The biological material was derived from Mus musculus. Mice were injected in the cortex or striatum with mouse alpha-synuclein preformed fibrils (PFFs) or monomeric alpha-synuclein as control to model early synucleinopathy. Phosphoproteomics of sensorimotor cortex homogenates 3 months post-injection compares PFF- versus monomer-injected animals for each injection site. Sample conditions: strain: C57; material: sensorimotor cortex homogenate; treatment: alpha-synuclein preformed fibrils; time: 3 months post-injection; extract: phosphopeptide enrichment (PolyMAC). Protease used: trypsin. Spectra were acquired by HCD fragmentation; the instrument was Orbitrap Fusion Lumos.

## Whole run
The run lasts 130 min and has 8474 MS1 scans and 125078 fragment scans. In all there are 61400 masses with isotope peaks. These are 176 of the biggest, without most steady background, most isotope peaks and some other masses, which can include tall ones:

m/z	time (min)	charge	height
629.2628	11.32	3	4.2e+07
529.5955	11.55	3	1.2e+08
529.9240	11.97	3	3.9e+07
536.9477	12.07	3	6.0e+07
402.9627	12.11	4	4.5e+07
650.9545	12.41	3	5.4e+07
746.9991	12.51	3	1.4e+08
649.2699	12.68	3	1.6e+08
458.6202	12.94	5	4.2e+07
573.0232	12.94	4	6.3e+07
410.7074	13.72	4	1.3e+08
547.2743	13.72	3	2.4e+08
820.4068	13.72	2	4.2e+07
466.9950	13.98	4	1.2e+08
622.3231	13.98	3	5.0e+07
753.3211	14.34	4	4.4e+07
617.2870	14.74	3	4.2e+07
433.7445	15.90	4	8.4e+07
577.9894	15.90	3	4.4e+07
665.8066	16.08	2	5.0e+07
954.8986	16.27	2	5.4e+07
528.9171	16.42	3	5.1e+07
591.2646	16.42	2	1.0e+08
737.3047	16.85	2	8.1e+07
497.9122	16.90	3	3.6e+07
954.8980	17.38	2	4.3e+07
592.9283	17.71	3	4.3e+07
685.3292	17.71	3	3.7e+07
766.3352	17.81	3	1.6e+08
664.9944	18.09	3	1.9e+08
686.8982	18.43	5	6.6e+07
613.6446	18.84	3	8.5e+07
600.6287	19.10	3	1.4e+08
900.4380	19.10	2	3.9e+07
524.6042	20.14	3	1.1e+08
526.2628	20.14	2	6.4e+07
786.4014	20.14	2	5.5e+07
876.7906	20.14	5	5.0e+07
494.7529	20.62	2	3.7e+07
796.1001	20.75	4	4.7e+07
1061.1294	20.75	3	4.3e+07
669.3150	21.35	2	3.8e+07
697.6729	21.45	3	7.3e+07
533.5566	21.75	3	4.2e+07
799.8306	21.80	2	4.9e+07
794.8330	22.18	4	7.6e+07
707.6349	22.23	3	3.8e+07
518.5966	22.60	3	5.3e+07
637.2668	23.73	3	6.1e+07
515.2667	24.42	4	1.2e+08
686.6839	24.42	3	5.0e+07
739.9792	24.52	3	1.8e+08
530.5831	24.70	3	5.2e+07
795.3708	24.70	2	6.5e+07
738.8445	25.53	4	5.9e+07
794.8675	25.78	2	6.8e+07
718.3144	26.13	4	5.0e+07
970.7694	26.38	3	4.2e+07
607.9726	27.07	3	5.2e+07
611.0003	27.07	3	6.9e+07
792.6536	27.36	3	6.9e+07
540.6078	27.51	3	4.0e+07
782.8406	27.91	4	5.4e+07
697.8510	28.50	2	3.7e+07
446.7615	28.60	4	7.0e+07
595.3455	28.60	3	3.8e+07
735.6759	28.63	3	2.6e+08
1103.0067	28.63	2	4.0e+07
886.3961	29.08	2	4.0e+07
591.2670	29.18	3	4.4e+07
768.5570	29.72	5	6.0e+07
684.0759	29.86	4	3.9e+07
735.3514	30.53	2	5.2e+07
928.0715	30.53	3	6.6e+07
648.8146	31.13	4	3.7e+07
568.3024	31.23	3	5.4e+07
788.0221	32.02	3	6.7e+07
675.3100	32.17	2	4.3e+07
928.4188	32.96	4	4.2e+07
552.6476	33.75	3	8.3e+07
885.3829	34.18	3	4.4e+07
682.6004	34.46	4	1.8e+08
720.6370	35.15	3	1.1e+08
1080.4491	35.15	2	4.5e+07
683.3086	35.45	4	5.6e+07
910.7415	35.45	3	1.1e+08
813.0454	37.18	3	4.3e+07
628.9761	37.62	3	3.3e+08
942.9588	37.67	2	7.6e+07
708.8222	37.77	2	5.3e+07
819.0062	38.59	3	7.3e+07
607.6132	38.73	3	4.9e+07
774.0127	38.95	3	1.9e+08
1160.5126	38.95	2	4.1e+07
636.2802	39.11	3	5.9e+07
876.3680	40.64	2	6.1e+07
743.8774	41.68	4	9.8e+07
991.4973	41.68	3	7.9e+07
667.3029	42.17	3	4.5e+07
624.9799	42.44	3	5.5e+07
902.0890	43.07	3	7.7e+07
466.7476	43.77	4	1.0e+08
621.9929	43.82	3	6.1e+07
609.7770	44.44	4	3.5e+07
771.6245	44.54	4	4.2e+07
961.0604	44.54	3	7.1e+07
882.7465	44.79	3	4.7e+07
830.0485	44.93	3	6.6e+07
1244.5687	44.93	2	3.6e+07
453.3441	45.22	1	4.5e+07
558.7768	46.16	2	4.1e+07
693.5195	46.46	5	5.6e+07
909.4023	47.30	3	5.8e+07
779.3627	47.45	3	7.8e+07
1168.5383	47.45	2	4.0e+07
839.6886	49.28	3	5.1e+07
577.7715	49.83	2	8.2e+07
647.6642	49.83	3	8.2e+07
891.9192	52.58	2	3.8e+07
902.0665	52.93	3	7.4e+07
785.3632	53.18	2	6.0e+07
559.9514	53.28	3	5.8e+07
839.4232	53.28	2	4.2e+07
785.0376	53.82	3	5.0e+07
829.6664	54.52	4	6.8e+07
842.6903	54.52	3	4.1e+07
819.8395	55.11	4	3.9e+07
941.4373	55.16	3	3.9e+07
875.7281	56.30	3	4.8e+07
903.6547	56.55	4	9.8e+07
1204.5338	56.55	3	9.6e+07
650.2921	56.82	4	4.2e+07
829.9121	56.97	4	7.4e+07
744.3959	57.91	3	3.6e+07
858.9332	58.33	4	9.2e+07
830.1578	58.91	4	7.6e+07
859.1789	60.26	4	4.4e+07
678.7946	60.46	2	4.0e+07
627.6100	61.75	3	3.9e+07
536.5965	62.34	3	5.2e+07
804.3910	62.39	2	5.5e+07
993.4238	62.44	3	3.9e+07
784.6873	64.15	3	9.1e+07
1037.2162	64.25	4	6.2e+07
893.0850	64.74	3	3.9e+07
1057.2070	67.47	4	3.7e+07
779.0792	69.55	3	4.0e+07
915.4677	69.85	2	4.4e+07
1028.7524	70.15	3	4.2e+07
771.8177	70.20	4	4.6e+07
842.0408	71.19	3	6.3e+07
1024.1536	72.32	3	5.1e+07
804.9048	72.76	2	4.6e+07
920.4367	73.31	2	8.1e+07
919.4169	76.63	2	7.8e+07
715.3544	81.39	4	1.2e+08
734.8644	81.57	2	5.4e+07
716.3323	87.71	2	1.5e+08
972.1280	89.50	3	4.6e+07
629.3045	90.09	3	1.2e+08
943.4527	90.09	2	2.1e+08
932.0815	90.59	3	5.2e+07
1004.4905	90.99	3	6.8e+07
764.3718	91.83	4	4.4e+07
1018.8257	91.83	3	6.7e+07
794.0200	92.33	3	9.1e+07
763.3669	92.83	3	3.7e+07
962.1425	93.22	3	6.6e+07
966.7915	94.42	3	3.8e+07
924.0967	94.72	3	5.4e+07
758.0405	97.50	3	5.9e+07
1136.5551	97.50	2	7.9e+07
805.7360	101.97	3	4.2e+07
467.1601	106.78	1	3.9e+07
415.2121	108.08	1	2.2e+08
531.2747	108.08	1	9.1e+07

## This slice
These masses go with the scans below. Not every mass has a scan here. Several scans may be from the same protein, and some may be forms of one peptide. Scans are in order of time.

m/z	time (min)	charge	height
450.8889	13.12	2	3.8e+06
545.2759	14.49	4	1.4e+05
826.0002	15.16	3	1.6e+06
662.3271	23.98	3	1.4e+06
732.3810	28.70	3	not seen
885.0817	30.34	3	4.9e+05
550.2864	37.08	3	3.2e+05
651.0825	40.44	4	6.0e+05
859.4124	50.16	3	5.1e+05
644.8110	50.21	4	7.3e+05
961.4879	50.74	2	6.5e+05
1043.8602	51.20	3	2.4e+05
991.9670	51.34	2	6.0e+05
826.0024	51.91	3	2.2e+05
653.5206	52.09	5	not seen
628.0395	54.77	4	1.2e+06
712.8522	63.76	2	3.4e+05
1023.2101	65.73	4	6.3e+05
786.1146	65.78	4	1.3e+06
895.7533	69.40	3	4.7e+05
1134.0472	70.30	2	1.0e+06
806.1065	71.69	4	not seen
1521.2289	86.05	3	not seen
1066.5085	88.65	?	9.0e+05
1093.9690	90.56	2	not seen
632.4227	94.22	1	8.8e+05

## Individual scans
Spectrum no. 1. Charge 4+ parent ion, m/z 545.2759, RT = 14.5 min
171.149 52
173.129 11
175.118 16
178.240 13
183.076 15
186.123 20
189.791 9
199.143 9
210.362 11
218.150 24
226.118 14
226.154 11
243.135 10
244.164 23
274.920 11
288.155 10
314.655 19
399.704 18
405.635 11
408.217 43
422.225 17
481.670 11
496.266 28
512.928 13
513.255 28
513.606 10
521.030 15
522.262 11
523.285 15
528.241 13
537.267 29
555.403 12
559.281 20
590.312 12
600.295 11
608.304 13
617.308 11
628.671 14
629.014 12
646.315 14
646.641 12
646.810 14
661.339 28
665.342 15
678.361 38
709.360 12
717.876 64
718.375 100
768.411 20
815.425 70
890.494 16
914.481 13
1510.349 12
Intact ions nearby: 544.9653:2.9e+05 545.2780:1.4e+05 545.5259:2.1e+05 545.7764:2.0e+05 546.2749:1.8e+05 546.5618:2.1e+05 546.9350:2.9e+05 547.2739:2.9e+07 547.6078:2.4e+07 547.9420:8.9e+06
Assignment: GKSASS(+79.97)PKPDTKVPQATAEAK, tentative; GKS(+79.97)ASSPKPDTKVPQATAEAK, doubtful; GKSAS(+79.97)SPKPDTKVPQATAEAK, doubtful
Assigned peaks, assuming the first: 186.123 = b(2), 218.150 = y(2), 399.704 = y(8)-NH3++, 408.217 = y(8)++, 590.312 = y(6), 678.361 = y(13)++, 718.375 = y(7), 815.425 = y(8), 914.481 = y(9)

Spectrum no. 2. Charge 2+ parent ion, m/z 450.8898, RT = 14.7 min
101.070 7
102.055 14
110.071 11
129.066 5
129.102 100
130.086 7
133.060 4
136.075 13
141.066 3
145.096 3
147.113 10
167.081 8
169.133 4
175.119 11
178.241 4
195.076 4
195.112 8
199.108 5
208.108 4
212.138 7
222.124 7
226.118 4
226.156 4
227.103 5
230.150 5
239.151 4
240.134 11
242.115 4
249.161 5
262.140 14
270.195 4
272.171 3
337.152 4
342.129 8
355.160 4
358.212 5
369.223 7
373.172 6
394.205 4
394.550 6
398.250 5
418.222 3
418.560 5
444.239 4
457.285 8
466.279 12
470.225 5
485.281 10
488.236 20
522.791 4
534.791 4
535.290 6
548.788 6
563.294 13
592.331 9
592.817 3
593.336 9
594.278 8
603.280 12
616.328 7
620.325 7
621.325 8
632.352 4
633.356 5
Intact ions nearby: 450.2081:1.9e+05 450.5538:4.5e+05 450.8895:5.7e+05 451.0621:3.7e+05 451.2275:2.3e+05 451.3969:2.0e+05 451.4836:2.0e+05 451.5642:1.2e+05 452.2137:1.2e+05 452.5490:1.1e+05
Assignment: none found

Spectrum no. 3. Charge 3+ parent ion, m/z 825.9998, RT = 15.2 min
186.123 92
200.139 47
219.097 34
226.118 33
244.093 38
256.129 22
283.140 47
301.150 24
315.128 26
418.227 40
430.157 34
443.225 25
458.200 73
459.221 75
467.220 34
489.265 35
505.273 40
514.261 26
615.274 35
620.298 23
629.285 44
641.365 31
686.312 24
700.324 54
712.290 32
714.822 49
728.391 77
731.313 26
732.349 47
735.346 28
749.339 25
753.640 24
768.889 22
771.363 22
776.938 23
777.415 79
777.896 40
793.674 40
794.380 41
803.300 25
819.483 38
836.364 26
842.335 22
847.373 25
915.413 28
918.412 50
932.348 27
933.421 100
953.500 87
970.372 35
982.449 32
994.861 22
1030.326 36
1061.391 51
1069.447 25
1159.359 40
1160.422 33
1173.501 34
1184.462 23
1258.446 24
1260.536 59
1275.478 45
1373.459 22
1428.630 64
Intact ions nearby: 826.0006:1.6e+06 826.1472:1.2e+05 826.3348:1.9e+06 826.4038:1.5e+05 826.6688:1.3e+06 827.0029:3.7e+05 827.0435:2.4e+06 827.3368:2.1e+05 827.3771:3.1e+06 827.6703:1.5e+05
Assignment: SSDPDLSVNSDQES(+79.97)GVEDLSC(+57.02)R, doubtful; SSDPDLSVNSDQESGVEDLS(+79.97)C(+57.02)R, doubtful
Assigned peaks, assuming the first: 615.274 = b(6), 915.413 = b(9), 918.412 = y(8)-NH3

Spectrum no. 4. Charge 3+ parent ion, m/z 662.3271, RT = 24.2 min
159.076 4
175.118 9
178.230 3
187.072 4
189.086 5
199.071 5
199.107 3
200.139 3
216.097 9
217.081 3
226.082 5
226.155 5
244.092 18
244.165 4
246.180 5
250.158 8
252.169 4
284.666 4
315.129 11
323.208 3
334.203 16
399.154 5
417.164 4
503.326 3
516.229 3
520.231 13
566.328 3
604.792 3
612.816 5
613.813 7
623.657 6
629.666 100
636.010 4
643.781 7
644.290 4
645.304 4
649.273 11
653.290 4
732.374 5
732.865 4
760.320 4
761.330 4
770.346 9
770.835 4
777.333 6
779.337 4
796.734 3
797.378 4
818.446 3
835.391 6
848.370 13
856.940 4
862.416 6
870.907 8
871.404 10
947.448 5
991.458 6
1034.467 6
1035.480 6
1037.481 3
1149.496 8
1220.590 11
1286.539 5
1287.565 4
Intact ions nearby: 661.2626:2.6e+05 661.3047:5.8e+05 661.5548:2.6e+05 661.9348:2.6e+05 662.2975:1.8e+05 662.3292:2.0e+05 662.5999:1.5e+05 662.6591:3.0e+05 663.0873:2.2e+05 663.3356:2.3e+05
Assignment: GASLRAGGGSFGGGSLYGGGGSR, doubtful; PTSPNNLVNTVQEGETER, doubtful
Assigned peaks, assuming the first: 175.118 = y(1), 216.097 = b(3), 653.290 = y(7), 797.378 = b(10)-NH3, 835.391 = y(9)-H2O, 862.416 = b(21)++
Apparently also in the isolation window: NEAIQAAHDSVAQEGQC(+57.02)R (3+), giving 244.092 = b(2), 315.129 = b(3), 520.231 = y(4), 649.273 = y(5), 777.333 = y(6), 848.370 = y(7), 1034.467 = y(9), 1149.496 = y(10)

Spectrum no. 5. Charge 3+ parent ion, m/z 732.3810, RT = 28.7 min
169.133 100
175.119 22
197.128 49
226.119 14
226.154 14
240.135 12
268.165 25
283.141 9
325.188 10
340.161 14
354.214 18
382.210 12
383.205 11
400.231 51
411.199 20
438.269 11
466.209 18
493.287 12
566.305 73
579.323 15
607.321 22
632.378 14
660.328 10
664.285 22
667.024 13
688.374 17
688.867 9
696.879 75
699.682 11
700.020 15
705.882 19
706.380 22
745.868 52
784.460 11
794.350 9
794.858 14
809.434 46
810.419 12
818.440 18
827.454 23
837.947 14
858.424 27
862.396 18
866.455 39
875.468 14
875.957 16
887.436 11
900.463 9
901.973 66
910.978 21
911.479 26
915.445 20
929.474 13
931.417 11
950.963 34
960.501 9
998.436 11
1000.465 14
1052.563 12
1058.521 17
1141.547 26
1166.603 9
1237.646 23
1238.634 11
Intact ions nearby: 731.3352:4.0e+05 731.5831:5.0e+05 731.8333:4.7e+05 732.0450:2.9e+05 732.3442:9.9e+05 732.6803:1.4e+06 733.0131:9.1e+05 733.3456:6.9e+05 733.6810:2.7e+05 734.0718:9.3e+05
Assignment: AVVVSPKEENKAT(+79.97)EPPPPPK at M+1, tentative; AVVVS(+79.97)PKEENKATEPPPPPK at M+1, doubtful
Assigned peaks, assuming the first: 226.154 = y(2)-H2O, 268.165 = y(5)++, 438.269 = y(4), 579.323 = y(11)-H3PO4++, 632.378 = y(6), 1141.547 = y(10)

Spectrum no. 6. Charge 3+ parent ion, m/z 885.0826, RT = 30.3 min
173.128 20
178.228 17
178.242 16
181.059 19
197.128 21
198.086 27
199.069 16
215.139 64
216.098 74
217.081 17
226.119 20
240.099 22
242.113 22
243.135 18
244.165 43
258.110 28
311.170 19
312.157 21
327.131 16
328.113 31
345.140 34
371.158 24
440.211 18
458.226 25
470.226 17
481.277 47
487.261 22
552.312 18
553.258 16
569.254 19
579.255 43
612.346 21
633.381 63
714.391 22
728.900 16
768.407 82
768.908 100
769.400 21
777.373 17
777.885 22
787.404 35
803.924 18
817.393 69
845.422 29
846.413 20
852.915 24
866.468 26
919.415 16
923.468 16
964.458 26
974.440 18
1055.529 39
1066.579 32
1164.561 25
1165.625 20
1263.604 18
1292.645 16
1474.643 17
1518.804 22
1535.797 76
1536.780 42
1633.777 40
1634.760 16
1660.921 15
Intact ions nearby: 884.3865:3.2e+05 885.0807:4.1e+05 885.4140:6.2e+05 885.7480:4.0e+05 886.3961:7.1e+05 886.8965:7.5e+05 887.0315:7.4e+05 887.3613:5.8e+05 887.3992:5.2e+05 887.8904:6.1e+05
Assignment: ELSQESSSTAPGSEVTVKQEPAS(+79.97)PK, fairly confident
Assigned peaks: 215.139 = a(2), 226.119 = internal APG, 242.113 = internal PGS, 243.135 = b(2), 244.165 = y(2), 312.157 = b(3)-H2O, 327.131 = internal SQE-H2O, 345.140 = internal SQE, 371.158 = internal PGSE, 440.211 = b(4)-H2O, 458.226 = b(4), 470.226 = internal PGSEV, 481.277 = y(5)-H3PO4, 569.254 = b(5)-H2O, 579.255 = y(5), 768.407 = y(15)-H3PO4++, 768.908 = y(15)-H3PO4++ iso1, 803.924 = y(16)-H3PO4++, 817.393 = y(15)++, 852.915 = y(16)++, 866.468 = y(8)-H3PO4, 964.458 = y(8), 1066.579 = y(10)-H3PO4, 1164.561 = y(10), 1535.797 = y(15)-H3PO4, 1633.777 = y(15)

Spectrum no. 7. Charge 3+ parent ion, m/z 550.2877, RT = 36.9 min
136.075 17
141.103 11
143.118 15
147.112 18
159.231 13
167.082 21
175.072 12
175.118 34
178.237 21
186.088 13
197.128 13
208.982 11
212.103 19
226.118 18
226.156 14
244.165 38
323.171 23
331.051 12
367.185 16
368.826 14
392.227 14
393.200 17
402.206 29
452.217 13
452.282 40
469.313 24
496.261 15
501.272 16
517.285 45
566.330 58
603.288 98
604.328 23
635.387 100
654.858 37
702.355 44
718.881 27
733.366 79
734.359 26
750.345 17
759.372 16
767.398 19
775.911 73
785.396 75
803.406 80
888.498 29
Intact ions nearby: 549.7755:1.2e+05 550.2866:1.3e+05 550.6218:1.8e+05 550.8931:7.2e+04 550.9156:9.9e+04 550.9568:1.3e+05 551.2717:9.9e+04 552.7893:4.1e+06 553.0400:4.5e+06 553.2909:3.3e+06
Assignment: RYPGEVTIPS(+79.97)PKPK, confident
Assigned peaks: 136.075 = immonium Y, 147.112 = y(1), 226.156 = y(2)-H2O, 244.165 = y(2), 367.185 = y(6)++, 393.200 = b(7)-H2O++, 402.206 = b(7)++, 452.282 = y(4)-NH3, 469.313 = y(4), 603.288 = b(5), 635.387 = y(6)-H3PO4, 702.355 = b(6), 733.366 = y(6), 785.396 = b(7)-H2O, 803.406 = b(7)

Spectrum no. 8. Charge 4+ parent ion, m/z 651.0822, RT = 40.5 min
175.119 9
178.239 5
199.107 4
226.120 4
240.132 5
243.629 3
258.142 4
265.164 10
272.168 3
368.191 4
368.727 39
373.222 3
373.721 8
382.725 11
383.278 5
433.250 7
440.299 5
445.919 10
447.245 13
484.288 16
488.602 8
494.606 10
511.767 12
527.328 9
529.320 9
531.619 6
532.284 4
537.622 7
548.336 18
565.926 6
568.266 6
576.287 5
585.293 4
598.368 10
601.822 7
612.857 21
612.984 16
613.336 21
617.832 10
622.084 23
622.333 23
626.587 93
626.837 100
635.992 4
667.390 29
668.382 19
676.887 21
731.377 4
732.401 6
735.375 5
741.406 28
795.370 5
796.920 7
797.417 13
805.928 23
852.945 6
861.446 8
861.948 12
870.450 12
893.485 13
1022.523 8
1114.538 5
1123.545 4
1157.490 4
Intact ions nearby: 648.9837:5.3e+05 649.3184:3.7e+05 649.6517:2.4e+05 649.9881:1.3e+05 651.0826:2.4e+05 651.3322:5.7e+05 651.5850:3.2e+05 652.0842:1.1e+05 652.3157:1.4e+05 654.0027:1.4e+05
Assignment: RILGSAS(+79.97)PEEEQEKPILDRPTR, confident
Assigned peaks: 175.119 = y(1), 199.107 = internal PT, 265.164 = y(4)++, 373.222 = y(3), 382.725 = b(8)-H3PO4++, 383.278 = b(3), 440.299 = b(4), 447.245 = b(9)-H3PO4++, 484.288 = y(8)++, 494.606 = y(12)+++, 511.767 = b(10)-H3PO4++, 527.328 = b(5), 529.320 = y(4), 537.622 = y(13)+++, 548.336 = y(9)++, 576.287 = b(11)-H3PO4++, 598.368 = b(6), 612.857 = y(10)++, 612.984 = y(15)+++, 626.587 = parent-H3PO4++++, 626.837 = parent-H3PO4++++ iso1, 667.390 = b(7)-H3PO4, 676.887 = y(11)++, 732.401 = y(12)-H2O++, 741.406 = y(12)++, 796.920 = y(13)-H2O++, 797.417 = y(13)-NH3++, 805.928 = y(13)++, 861.446 = y(14)-H2O++, 861.948 = y(14)-H2O++ iso1, 870.450 = y(14)++, 893.485 = b(9)-H3PO4, 1022.523 = b(10)-H3PO4

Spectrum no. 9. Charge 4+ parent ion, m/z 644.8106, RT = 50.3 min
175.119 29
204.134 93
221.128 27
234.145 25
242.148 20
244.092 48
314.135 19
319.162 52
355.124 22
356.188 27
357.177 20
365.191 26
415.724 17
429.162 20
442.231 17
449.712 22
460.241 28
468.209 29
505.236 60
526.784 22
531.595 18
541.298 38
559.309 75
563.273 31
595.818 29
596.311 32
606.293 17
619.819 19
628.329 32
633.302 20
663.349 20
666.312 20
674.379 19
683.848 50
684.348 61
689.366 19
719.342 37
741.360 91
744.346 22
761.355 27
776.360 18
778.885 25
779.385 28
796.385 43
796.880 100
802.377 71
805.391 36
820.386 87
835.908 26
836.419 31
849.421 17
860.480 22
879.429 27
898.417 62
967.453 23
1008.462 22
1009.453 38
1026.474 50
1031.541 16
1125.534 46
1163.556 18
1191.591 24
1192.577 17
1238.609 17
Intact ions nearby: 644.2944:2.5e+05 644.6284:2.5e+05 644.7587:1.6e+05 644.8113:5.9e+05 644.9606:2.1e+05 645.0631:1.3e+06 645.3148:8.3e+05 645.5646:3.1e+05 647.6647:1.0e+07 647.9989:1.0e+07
Assignment: KTETVC(+57.02)TFQDGALVQHQQWDGK, confident
Assigned peaks: 204.134 = y(2), 242.148 = internal GAL, 244.092 = internal QD, 319.162 = y(3), 357.177 = internal DGAL, 365.191 = internal VQH, 442.231 = b(4)-H2O, 449.712 = y(7)++, 460.241 = b(4), 505.236 = y(4), 541.298 = b(5)-H2O, 559.309 = b(5), 563.273 = y(9)++, 619.819 = y(10)++, 633.302 = y(5), 683.848 = y(12)++, 684.348 = y(12)++ iso1, 719.342 = b(6), 741.360 = y(13)++, 761.355 = y(6), 796.385 = y(14)-H2O++, 796.880 = y(14)-NH3++, 802.377 = b(7)-H2O, 805.391 = y(14)++, 820.386 = b(7), 898.417 = y(7), 967.453 = b(8), 1008.462 = y(8)-H2O, 1009.453 = y(17)++, 1026.474 = y(8), 1125.534 = y(9)

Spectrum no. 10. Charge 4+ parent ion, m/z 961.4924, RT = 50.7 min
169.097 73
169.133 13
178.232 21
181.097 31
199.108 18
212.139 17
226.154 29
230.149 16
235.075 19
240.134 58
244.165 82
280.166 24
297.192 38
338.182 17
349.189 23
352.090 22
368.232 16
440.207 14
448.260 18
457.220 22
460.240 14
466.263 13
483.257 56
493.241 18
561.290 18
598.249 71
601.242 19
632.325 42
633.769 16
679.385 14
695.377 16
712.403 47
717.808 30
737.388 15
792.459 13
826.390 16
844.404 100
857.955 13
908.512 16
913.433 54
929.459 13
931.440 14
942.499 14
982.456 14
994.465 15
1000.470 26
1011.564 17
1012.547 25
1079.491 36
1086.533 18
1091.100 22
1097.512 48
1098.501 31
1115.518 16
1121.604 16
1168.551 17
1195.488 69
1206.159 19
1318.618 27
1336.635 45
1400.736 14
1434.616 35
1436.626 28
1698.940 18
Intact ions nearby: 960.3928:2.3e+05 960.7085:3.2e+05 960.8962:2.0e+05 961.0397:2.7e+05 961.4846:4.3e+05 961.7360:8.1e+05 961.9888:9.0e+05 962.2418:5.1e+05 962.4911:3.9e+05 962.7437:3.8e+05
Assignment: KTPAKADPVLLNNHSNLKPAPTVPAAPSS(+79.97)PDATSEPK at M+2, tentative; KTPAKADPVLLN(+0.98)NHSNLKPAPTVPAAPS(+79.97)SPDATSEPK at M+1, doubtful; KTPAKADPVLLNN(+0.98)HSNLKPAPTVPAAPS(+79.97)SPDATSEPK at M+1, doubtful; KTPAKADPVLLNNHSNLKPAPTVPAAPS(+79.97)SPDATSEPK at M+2, doubtful
Assigned peaks, assuming the first: 169.097 = internal PA, 181.097 = internal TP-H2O, 199.108 = internal TP, 212.139 = b(2)-H2O, 226.154 = y(2)-H2O, 230.149 = b(2), 240.134 = internal PAA, 244.165 = y(2), 297.192 = internal PAK, 352.090 = internal PSS(+79.97), 368.232 = internal PAKA, 457.220 = y(9)-H3PO4++, 460.240 = y(4), 466.263 = internal PAPTV, 483.257 = internal PAKAD, 561.290 = y(5), 598.249 = y(11)++, 601.242 = internal PDATSE, 632.325 = y(6), 633.769 = y(12)++, 695.377 = b(7)-NH3, 712.403 = b(7), 717.808 = y(14)++, 826.390 = y(8)-H2O, 844.404 = y(8), 908.512 = b(9), 913.433 = y(9)-H3PO4, 1000.470 = y(10)-H3PO4, 1011.564 = b(19)-NH3++, 1097.512 = y(11)-H3PO4, 1168.551 = y(12)-H3PO4, 1195.488 = y(11), 1336.635 = y(14)-H3PO4, 1434.616 = y(14)

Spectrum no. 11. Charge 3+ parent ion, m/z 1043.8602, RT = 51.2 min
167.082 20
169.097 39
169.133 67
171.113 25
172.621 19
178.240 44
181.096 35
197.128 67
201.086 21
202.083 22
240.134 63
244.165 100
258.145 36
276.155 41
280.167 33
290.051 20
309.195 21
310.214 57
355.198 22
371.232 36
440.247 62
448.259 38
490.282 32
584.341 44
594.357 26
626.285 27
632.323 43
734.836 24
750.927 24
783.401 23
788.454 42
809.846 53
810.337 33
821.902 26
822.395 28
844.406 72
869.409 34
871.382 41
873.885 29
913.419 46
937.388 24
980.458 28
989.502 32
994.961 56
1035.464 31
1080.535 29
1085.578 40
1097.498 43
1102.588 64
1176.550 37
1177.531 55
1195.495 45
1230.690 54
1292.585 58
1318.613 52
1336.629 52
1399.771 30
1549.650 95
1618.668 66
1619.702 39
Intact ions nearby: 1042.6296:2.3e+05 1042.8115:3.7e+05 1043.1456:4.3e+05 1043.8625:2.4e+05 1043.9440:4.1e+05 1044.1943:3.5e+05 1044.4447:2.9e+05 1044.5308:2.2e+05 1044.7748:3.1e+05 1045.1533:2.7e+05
Assignment: PVLLNNHSNLKPAPTVPAAPSS(+79.97)PDATSEPK, leaning; PVLLNNHSNLKPAPTVPAAPS(+79.97)SPDATSEPK, doubtful
Assigned peaks, assuming the first: 169.133 = a(2), 197.128 = b(2), 240.134 = internal PAA, 244.165 = y(2), 310.214 = b(3), 355.198 = y(3)-H2O, 632.323 = y(6), 788.454 = b(7), 844.406 = y(8), 913.419 = y(9)-H3PO4, 989.502 = b(9), 1085.578 = b(10)-NH3, 1097.498 = y(11)-H3PO4, 1102.588 = b(10), 1195.495 = y(11), 1230.690 = b(11), 1336.629 = y(14)-H3PO4

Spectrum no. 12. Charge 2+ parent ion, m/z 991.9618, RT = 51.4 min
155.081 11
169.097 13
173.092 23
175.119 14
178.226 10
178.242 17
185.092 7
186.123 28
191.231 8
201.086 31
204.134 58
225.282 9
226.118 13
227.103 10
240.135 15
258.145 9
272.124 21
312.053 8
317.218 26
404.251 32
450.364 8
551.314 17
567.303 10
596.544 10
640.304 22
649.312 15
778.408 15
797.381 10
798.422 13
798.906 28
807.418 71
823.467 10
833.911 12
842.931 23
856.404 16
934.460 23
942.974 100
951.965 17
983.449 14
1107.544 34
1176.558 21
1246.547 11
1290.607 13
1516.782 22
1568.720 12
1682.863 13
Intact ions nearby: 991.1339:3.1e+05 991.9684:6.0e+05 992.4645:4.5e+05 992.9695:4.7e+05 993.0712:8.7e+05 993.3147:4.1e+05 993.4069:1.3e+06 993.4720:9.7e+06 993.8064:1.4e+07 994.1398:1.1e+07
Assignment: AEAPPLQREDS(+79.97)GTFSLGK, fairly confident; AEAPPLQREDSGT(+79.97)FSLGK, doubtful
Assigned peaks, assuming the first: 169.097 = internal AP, 173.092 = a(2), 186.123 = y(2)-H2O, 201.086 = b(2), 204.134 = y(2), 240.135 = internal SLG-H2O, 258.145 = internal SLG, 272.124 = b(3), 317.218 = y(3), 404.251 = y(4), 551.314 = y(5), 778.408 = y(8)-H3PO4, 807.418 = y(15)-H3PO4++, 842.931 = y(16)-H3PO4++, 856.404 = y(15)++, 942.974 = parent-H3PO4++, 983.449 = parent-NH3++, 1107.544 = b(10), 1176.558 = b(11)-H3PO4, 1516.782 = y(14)-H3PO4, 1568.720 = b(15)-H3PO4

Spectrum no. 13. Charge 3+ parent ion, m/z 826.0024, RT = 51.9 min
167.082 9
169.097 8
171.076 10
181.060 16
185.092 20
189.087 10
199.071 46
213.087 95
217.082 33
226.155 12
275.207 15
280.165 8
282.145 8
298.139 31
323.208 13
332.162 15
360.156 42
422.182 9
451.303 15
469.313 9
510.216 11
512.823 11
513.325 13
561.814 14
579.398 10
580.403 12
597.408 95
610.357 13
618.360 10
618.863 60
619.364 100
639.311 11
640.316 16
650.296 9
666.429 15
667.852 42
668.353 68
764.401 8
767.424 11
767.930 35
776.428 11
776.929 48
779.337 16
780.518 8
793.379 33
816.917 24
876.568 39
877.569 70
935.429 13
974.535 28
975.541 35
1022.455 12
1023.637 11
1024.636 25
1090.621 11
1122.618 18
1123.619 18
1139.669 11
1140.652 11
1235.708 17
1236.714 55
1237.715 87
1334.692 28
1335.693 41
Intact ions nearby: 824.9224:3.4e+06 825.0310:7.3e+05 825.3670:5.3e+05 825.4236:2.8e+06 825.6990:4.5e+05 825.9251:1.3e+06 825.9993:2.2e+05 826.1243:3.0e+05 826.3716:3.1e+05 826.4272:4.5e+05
Assignment: S(+79.97)SDPDLSVNSDQESGVEDLSC(+57.02)R, doubtful; SSDPDLS(+79.97)VNSDQESGVEDLSC(+57.02)R, doubtful; SS(+79.97)DPDLSVNSDQESGVEDLSC(+57.02)R, doubtful; SSDPDLSVNS(+79.97)DQESGVEDLSC(+57.02)R, doubtful
Assigned peaks, assuming the first: 422.182 = y(3), 650.296 = y(5), 779.337 = y(6), 935.429 = y(8), 1022.455 = y(9)

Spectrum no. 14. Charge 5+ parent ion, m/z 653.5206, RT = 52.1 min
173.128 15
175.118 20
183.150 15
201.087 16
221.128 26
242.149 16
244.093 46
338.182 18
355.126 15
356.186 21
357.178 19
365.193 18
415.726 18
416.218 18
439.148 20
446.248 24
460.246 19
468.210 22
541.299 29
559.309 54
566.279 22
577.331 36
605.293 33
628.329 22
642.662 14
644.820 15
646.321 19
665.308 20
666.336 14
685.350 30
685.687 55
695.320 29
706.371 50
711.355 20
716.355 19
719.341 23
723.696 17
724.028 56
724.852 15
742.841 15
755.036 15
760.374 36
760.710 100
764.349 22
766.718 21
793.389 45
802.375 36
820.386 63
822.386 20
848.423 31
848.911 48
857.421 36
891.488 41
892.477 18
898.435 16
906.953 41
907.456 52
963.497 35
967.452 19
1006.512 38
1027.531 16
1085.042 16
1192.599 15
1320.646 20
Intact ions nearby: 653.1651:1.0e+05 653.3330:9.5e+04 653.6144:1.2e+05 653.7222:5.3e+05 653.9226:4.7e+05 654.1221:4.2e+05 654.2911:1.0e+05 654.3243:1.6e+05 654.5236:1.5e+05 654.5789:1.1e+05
Against scan 9, the neutral mass is about 687.35 Da heavier. The peaks in common include scan 9's b(4), b(5), b(6), b(7) and b(8). Shifted by that mass, divided by the ion's charge: scan 9's y(2) to 891.488 (y(8) here), y(3) to 1006.512 (y(9) here), y(4) to 1192.599 (y(10) here), y(5) to 1320.646 (y(11) here), y(7)++ to 793.389 (y(13)++ here).
Assignment: KTETVC(+57.02)TFQDGALVQHQQWDGKESTITR, confident
Assigned peaks: 175.118 = y(1), 242.149 = internal GAL, 244.093 = internal QD, 357.178 = internal DGAL, 365.193 = internal VQH, 446.248 = y(8)++, 460.246 = b(4), 541.299 = b(5)-H2O, 559.309 = b(5), 577.331 = y(5), 642.662 = y(16)+++, 666.336 = y(17)+++, 685.350 = y(18)+++, 685.687 = y(18)+++ iso1, 706.371 = y(6), 716.355 = y(12)-NH3++, 719.341 = b(6), 723.696 = y(19)+++, 724.852 = y(12)++, 793.389 = y(13)++, 802.375 = b(7)-H2O, 820.386 = b(7), 848.423 = y(14)-H2O++, 848.911 = y(14)-NH3++, 857.421 = y(14)++, 891.488 = y(8), 898.435 = y(15)-NH3++, 906.953 = y(15)++, 907.456 = y(15)++ iso1, 963.497 = y(16)++, 967.452 = b(8), 1006.512 = y(9), 1027.531 = y(18)++, 1085.042 = y(19)++, 1192.599 = y(10), 1320.646 = y(11)

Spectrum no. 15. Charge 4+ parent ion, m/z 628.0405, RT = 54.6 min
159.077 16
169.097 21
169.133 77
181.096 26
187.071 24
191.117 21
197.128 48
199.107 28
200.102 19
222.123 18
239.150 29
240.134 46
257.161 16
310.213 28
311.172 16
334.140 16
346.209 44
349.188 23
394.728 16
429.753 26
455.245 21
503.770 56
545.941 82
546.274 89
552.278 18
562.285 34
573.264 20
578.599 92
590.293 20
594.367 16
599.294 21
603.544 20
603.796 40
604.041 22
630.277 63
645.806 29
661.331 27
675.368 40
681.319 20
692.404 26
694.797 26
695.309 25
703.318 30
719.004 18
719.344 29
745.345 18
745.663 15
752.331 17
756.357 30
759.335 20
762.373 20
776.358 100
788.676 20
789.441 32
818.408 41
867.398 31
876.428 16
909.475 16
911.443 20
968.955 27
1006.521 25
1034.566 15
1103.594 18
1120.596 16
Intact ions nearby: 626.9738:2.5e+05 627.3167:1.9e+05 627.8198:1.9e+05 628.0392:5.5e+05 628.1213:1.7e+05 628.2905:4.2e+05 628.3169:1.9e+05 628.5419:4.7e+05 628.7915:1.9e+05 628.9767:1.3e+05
Assignment: KQAFDADPC(+57.02)RFS(+79.97)PPHLTDAQK, confident
Assigned peaks: 159.077 = internal DA-CO, 187.071 = internal DA, 200.102 = internal QA, 239.150 = b(2)-H2O, 240.134 = b(2)-NH3, 257.161 = b(2), 311.172 = b(3)-NH3, 334.140 = internal AFD, 346.209 = y(3), 455.245 = y(8)++, 503.770 = y(9)++, 562.285 = y(5), 573.264 = b(5)-NH3, 578.599 = y(14)+++, 590.293 = b(5), 603.544 = parent-H3PO4++++, 603.796 = parent-H3PO4++++ iso1, 604.041 = parent-H3PO4++++ iso2, 661.331 = b(6), 675.368 = y(6), 703.318 = b(12)-H3PO4++, 745.663 = b(19)+++, 759.335 = b(7)-NH3, 776.358 = b(7), 818.408 = y(14)-H3PO4++, 867.398 = y(14)++, 909.475 = y(8), 911.443 = y(16)-H3PO4++, 968.955 = y(17)-H3PO4++

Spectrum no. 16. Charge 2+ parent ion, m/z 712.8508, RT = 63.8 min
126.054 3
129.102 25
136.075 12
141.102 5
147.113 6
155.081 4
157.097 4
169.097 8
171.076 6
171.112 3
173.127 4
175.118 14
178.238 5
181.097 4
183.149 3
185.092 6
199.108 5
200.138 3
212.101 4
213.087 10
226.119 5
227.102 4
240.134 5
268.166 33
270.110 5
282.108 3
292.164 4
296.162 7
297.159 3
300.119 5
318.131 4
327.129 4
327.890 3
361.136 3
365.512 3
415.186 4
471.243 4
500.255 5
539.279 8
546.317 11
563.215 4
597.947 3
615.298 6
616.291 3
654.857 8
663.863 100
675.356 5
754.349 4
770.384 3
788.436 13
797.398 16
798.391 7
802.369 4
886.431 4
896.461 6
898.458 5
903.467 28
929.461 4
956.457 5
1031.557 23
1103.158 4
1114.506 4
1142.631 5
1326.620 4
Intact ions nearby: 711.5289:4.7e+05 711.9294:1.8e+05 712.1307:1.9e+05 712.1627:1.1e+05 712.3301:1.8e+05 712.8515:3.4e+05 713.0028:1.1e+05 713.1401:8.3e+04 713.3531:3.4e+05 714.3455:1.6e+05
Assignment: (+42.01)-AS(+79.97)LKDLEGKWR, fairly confident
Assigned peaks: 175.118 = y(1), 296.162 = b(3)-H3PO4, 539.279 = b(5)-H3PO4, 546.317 = y(4), 663.863 = parent-H3PO4++, 675.356 = y(5), 788.436 = y(6), 886.431 = y(7)-NH3, 903.467 = y(7), 1031.557 = y(8)

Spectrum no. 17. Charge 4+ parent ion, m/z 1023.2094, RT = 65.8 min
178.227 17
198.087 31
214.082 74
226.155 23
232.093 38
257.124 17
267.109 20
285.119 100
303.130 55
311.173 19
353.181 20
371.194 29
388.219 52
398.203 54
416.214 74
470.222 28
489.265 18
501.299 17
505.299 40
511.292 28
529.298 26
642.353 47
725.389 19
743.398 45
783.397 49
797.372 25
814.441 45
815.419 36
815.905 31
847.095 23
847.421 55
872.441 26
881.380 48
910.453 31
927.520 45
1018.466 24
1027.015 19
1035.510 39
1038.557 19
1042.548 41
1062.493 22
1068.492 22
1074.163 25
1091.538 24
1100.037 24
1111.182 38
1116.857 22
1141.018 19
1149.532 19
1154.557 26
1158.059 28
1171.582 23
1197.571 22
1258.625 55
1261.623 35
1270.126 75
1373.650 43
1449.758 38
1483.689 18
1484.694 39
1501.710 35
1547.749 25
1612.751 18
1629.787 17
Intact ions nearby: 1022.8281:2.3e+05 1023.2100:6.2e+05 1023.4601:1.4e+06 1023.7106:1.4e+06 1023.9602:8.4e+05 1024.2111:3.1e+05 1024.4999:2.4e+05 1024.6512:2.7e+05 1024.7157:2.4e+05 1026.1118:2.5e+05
Assignment: SGSALLQSQS(+79.97)S(+79.97)TEDPKDEPTELKQDSEDLATHSSALK, doubtful; SGSALLQSQSS(+79.97)T(+79.97)EDPKDEPTELKQDSEDLATHSSALK, doubtful; SGSALLQSQS(+79.97)ST(+79.97)EDPKDEPTELKQDSEDLATHSSALK, doubtful; SGSALLQS(+79.97)QS(+79.97)STEDPKDEPTELKQDSEDLATHSSALK, doubtful
Assigned peaks, assuming the first: 214.082 = b(3)-H2O, 226.155 = internal PK, 232.093 = b(3), 285.119 = b(4)-H2O, 303.130 = b(4), 388.219 = a(5), 398.203 = b(5)-H2O, 416.214 = b(5), 470.222 = internal EDPK, 501.299 = a(6), 505.299 = y(5), 511.292 = b(6)-H2O, 529.298 = b(6), 642.353 = y(6), 725.389 = y(7)-H2O, 743.398 = y(7), 814.441 = y(8), 815.419 = y(15)++, 847.095 = y(23)+++, 872.441 = b(9), 927.520 = y(9), 1027.015 = y(19)-NH3++, 1035.510 = y(19)++, 1042.548 = y(10), 1091.538 = y(20)-NH3++, 1100.037 = y(20)++, 1154.557 = y(11)-NH3, 1171.582 = y(11), 1258.625 = y(12), 1261.623 = y(23)-NH3++, 1270.126 = y(23)++, 1373.650 = y(13), 1483.689 = y(14)-H2O, 1484.694 = y(14)-NH3, 1501.710 = y(14), 1612.751 = y(15)-NH3, 1629.787 = y(15)

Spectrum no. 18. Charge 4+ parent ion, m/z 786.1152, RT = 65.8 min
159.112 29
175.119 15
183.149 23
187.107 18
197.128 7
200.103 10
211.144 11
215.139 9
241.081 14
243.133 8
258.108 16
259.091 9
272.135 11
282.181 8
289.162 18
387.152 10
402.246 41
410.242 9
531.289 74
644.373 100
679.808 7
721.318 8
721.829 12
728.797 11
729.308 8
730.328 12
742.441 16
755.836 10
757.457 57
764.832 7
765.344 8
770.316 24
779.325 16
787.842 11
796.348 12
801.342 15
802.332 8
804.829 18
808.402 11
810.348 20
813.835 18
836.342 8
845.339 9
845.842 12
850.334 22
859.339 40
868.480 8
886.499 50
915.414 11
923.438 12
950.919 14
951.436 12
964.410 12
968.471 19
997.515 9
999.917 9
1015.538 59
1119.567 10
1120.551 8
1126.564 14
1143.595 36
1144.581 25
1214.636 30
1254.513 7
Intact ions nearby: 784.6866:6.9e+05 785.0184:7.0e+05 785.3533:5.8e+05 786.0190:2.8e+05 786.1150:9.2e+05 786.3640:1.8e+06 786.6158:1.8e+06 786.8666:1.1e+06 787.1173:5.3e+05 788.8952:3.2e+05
Assignment: SVVNS(+79.97)PHHSTQSDTC(+57.02)PLAQEEILEINR, leaning; SVVNSPHHS(+79.97)TQSDTC(+57.02)PLAQEEILEINR, doubtful; SVVNSPHHST(+79.97)QSDTC(+57.02)PLAQEEILEINR, doubtful
Assigned peaks, assuming the first: 159.112 = a(2), 175.119 = y(1), 183.149 = internal PL-CO, 187.107 = b(2), 200.103 = internal AQ, 211.144 = internal PL, 215.139 = internal EI-CO, 241.081 = internal EE-H2O, 243.133 = internal EI, 258.108 = internal QE, 259.091 = internal EE, 272.135 = y(2)-NH3, 282.181 = internal PLA, 289.162 = y(2), 387.152 = internal QEE, 402.246 = y(3), 410.242 = internal PLAQ, 531.289 = y(4), 644.373 = y(5), 679.808 = b(13)-H3PO4++, 728.797 = b(13)++, 730.328 = b(14)-H3PO4++, 757.457 = y(6), 770.316 = b(14)-H2O++, 779.325 = b(14)++, 801.342 = b(7), 810.348 = b(15)-H3PO4++, 850.334 = b(15)-H2O++, 859.339 = b(15)++, 868.480 = y(7)-H2O, 886.499 = y(7), 915.414 = b(17)-H3PO4++, 950.919 = b(18)-H3PO4++, 964.410 = b(17)++, 997.515 = y(8)-H2O, 999.917 = b(18)++, 1015.538 = y(8), 1126.564 = y(9)-NH3, 1143.595 = y(9), 1214.636 = y(10), 1254.513 = b(11)

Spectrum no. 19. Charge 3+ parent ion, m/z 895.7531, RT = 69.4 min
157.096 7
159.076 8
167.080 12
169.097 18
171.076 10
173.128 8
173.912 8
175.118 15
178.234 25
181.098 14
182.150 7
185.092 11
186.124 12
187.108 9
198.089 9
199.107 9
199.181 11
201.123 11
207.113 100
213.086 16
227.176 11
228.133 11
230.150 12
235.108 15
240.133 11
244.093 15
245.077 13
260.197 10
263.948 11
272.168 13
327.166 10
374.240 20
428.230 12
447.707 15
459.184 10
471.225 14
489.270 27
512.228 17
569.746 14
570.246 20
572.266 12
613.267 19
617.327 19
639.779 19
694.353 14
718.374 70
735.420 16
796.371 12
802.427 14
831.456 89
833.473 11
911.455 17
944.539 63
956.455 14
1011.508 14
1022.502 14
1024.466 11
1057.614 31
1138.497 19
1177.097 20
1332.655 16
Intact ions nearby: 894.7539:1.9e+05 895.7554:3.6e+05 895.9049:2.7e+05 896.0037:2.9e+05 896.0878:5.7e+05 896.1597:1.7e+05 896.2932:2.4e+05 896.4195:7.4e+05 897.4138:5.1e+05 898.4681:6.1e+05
Assignment: SFPSRS(+79.97)PSQGDEDSALILTQDNLK, tentative; SFPS(+79.97)RSPSQGDEDSALILTQDNLK, doubtful; SFPSRSPS(+79.97)QGDEDSALILTQDNLK, doubtful
Assigned peaks, assuming the first: 157.096 = internal PS-CO, 159.076 = internal SA, 167.080 = internal PS-H2O, 185.092 = internal PS, 199.181 = internal LI-CO, 207.113 = a(2), 227.176 = internal LI, 228.133 = internal NL, 235.108 = b(2), 244.093 = internal QD, 245.077 = internal DE, 260.197 = y(2), 374.240 = y(3), 459.184 = internal TQDN, 489.270 = y(4), 617.327 = y(5), 718.374 = y(6), 831.456 = y(7), 944.539 = y(8), 956.455 = b(9)-H3PO4, 1057.614 = y(9), 1177.097 = y(22)-H3PO4++

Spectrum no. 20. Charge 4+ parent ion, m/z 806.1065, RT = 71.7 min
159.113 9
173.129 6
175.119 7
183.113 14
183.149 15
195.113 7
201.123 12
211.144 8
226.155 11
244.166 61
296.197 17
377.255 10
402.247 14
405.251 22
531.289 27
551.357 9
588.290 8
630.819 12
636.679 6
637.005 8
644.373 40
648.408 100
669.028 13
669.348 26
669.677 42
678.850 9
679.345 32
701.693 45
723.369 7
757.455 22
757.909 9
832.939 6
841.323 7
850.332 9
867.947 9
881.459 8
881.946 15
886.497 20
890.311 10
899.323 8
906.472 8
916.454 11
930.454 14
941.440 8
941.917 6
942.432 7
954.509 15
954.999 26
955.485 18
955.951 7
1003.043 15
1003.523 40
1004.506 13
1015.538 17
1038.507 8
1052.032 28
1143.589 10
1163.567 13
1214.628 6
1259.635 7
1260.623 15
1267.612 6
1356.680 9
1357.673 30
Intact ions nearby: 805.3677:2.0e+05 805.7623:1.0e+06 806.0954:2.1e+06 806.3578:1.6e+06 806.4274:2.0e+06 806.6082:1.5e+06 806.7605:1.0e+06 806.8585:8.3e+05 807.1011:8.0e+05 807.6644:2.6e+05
Assignment: S(+79.97)VVNS(+79.97)PHHSTQSDTC(+57.02)PLAQEEILEINR, doubtful; SVVNS(+79.97)PHHSTQS(+79.97)DTC(+57.02)PLAQEEILEINR, doubtful; SVVNS(+79.97)PHHS(+79.97)TQSDTC(+57.02)PLAQEEILEINR, doubtful; S(+79.97)VVNSPHHS(+79.97)TQSDTC(+57.02)PLAQEEILEINR, doubtful
Assigned peaks, assuming the first: 175.119 = y(1), 402.247 = y(3), 531.289 = y(4), 644.373 = y(5), 757.455 = y(6), 850.332 = b(15)-H3PO4++, 886.497 = y(7), 890.311 = b(15)-H2O++, 899.323 = b(15)++, 1015.538 = y(8), 1143.589 = y(9), 1214.628 = y(10)

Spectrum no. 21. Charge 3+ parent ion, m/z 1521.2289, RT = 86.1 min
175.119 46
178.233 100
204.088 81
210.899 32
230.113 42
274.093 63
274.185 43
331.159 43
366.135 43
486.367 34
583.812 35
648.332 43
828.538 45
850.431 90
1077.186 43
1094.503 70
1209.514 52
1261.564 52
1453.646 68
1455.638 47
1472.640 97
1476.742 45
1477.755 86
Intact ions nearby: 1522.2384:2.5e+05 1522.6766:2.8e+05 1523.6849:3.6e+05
Assignment: no confident match

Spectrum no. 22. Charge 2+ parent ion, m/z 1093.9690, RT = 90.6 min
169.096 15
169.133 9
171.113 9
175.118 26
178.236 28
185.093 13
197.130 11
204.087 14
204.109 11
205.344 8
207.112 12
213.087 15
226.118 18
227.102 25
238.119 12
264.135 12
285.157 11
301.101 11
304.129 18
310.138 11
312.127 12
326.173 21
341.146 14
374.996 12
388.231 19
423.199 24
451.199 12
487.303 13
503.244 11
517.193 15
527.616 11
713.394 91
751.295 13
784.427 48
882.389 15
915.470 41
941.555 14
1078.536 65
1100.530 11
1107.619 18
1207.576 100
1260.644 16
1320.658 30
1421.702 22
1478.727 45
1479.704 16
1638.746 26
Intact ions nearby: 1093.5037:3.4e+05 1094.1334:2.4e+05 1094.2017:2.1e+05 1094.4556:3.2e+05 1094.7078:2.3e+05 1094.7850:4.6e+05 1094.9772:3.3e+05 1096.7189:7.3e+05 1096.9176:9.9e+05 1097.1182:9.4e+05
Assignment: AYS(+79.97)FC(+57.02)GTIEYMAPEVVNR, confident
Assigned peaks: 169.096 = internal AP, 175.118 = y(1), 207.112 = a(2), 227.102 = internal PE, 304.129 = b(3)-H3PO4, 326.173 = internal PEV, 388.231 = y(3), 451.199 = b(4)-H3PO4, 487.303 = y(4), 713.394 = y(6), 784.427 = y(7), 882.389 = b(8)-H3PO4, 915.470 = y(8), 1078.536 = y(9), 1207.576 = y(10), 1320.658 = y(11), 1421.702 = y(12), 1478.727 = y(13), 1638.746 = y(14)

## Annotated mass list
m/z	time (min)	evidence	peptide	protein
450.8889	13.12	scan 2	not assigned	-
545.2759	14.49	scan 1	GKSASS(+79.97)PKPDTKVPQATAEAK (site uncertain)	Cend1
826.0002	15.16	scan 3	SSDPDLSVNSDQES(+79.97)GVEDLSC(+57.02)R (only a guess)	Mtmr7, if the peptide is right
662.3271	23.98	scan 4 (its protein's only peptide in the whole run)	GASLRAGGGSFGGGSLYGGGGSR (only a guess)	Krt15 (or a close relative), a contaminant, if the peptide is right (rests on one peptide)
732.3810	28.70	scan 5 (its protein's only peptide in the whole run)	AVVVSPKEENKAT(+79.97)EPPPPPK at M+1 (only a guess)	Ccnk, if the peptide is right (rests on one peptide)
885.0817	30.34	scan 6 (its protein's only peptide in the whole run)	ELSQESSSTAPGSEVTVKQEPAS(+79.97)PK	Ncoa2 (rests on one peptide)
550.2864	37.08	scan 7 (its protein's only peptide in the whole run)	RYPGEVTIPS(+79.97)PKPK	Myt1l (rests on one peptide)
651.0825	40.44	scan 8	RILGSAS(+79.97)PEEEQEKPILDRPTR	Szrd1
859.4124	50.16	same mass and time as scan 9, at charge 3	KTETVC(+57.02)TFQDGALVQHQQWDGK	Fabp5
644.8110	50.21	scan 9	KTETVC(+57.02)TFQDGALVQHQQWDGK	Fabp5
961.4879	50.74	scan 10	KTPAKADPVLLNNHSNLKPAPTVPAAPSS(+79.97)PDATSEPK at M+2 (uncertain)	Cend1, if the peptide is right
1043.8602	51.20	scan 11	PVLLNNHSNLKPAPTVPAAPSS(+79.97)PDATSEPK (site uncertain)	Cend1
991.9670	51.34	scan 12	AEAPPLQREDS(+79.97)GTFSLGK (site uncertain)	Prkra
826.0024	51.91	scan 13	S(+79.97)SDPDLSVNSDQESGVEDLSC(+57.02)R (only a guess)	Mtmr7, if the peptide is right
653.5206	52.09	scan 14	KTETVC(+57.02)TFQDGALVQHQQWDGKESTITR	Fabp5
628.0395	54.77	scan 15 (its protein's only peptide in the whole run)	KQAFDADPC(+57.02)RFS(+79.97)PPHLTDAQK	Arhgap20 (rests on one peptide)
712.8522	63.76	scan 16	(+42.01)-AS(+79.97)LKDLEGKWR	Fabp5
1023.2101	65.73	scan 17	SGSALLQSQS(+79.97)S(+79.97)TEDPKDEPTELKQDSEDLATHSSALK (only a guess)	Rnf20, if the peptide is right
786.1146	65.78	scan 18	SVVNS(+79.97)PHHSTQSDTC(+57.02)PLAQEEILEINR (site uncertain)	Kcnc1
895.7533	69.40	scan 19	SFPSRS(+79.97)PSQGDEDSALILTQDNLK (site uncertain)	Mtmr7
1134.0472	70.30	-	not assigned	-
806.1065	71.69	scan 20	S(+79.97)VVNS(+79.97)PHHSTQSDTC(+57.02)PLAQEEILEINR (only a guess)	Kcnc1, if the peptide is right
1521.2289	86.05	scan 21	not assigned	-
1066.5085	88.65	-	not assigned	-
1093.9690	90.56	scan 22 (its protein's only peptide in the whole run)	AYS(+79.97)FC(+57.02)GTIEYMAPEVVNR	Rps6ka2 (rests on one peptide)
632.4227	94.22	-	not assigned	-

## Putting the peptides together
- Scans 1 and 11: 2 peptides of Cell cycle exit and neuronal differentiation protein 1 (Cend1, Q9JKC6). These scans cover residues 5-25 and 69-98 of its 149 residues. Scan 10 may belong here too.
- Scans 9, 14 and 16: 3 peptides of Fatty acid-binding protein 5 (Fabp5, Q05816). These scans cover residues 2-12 and 82-109 of its 135 residues.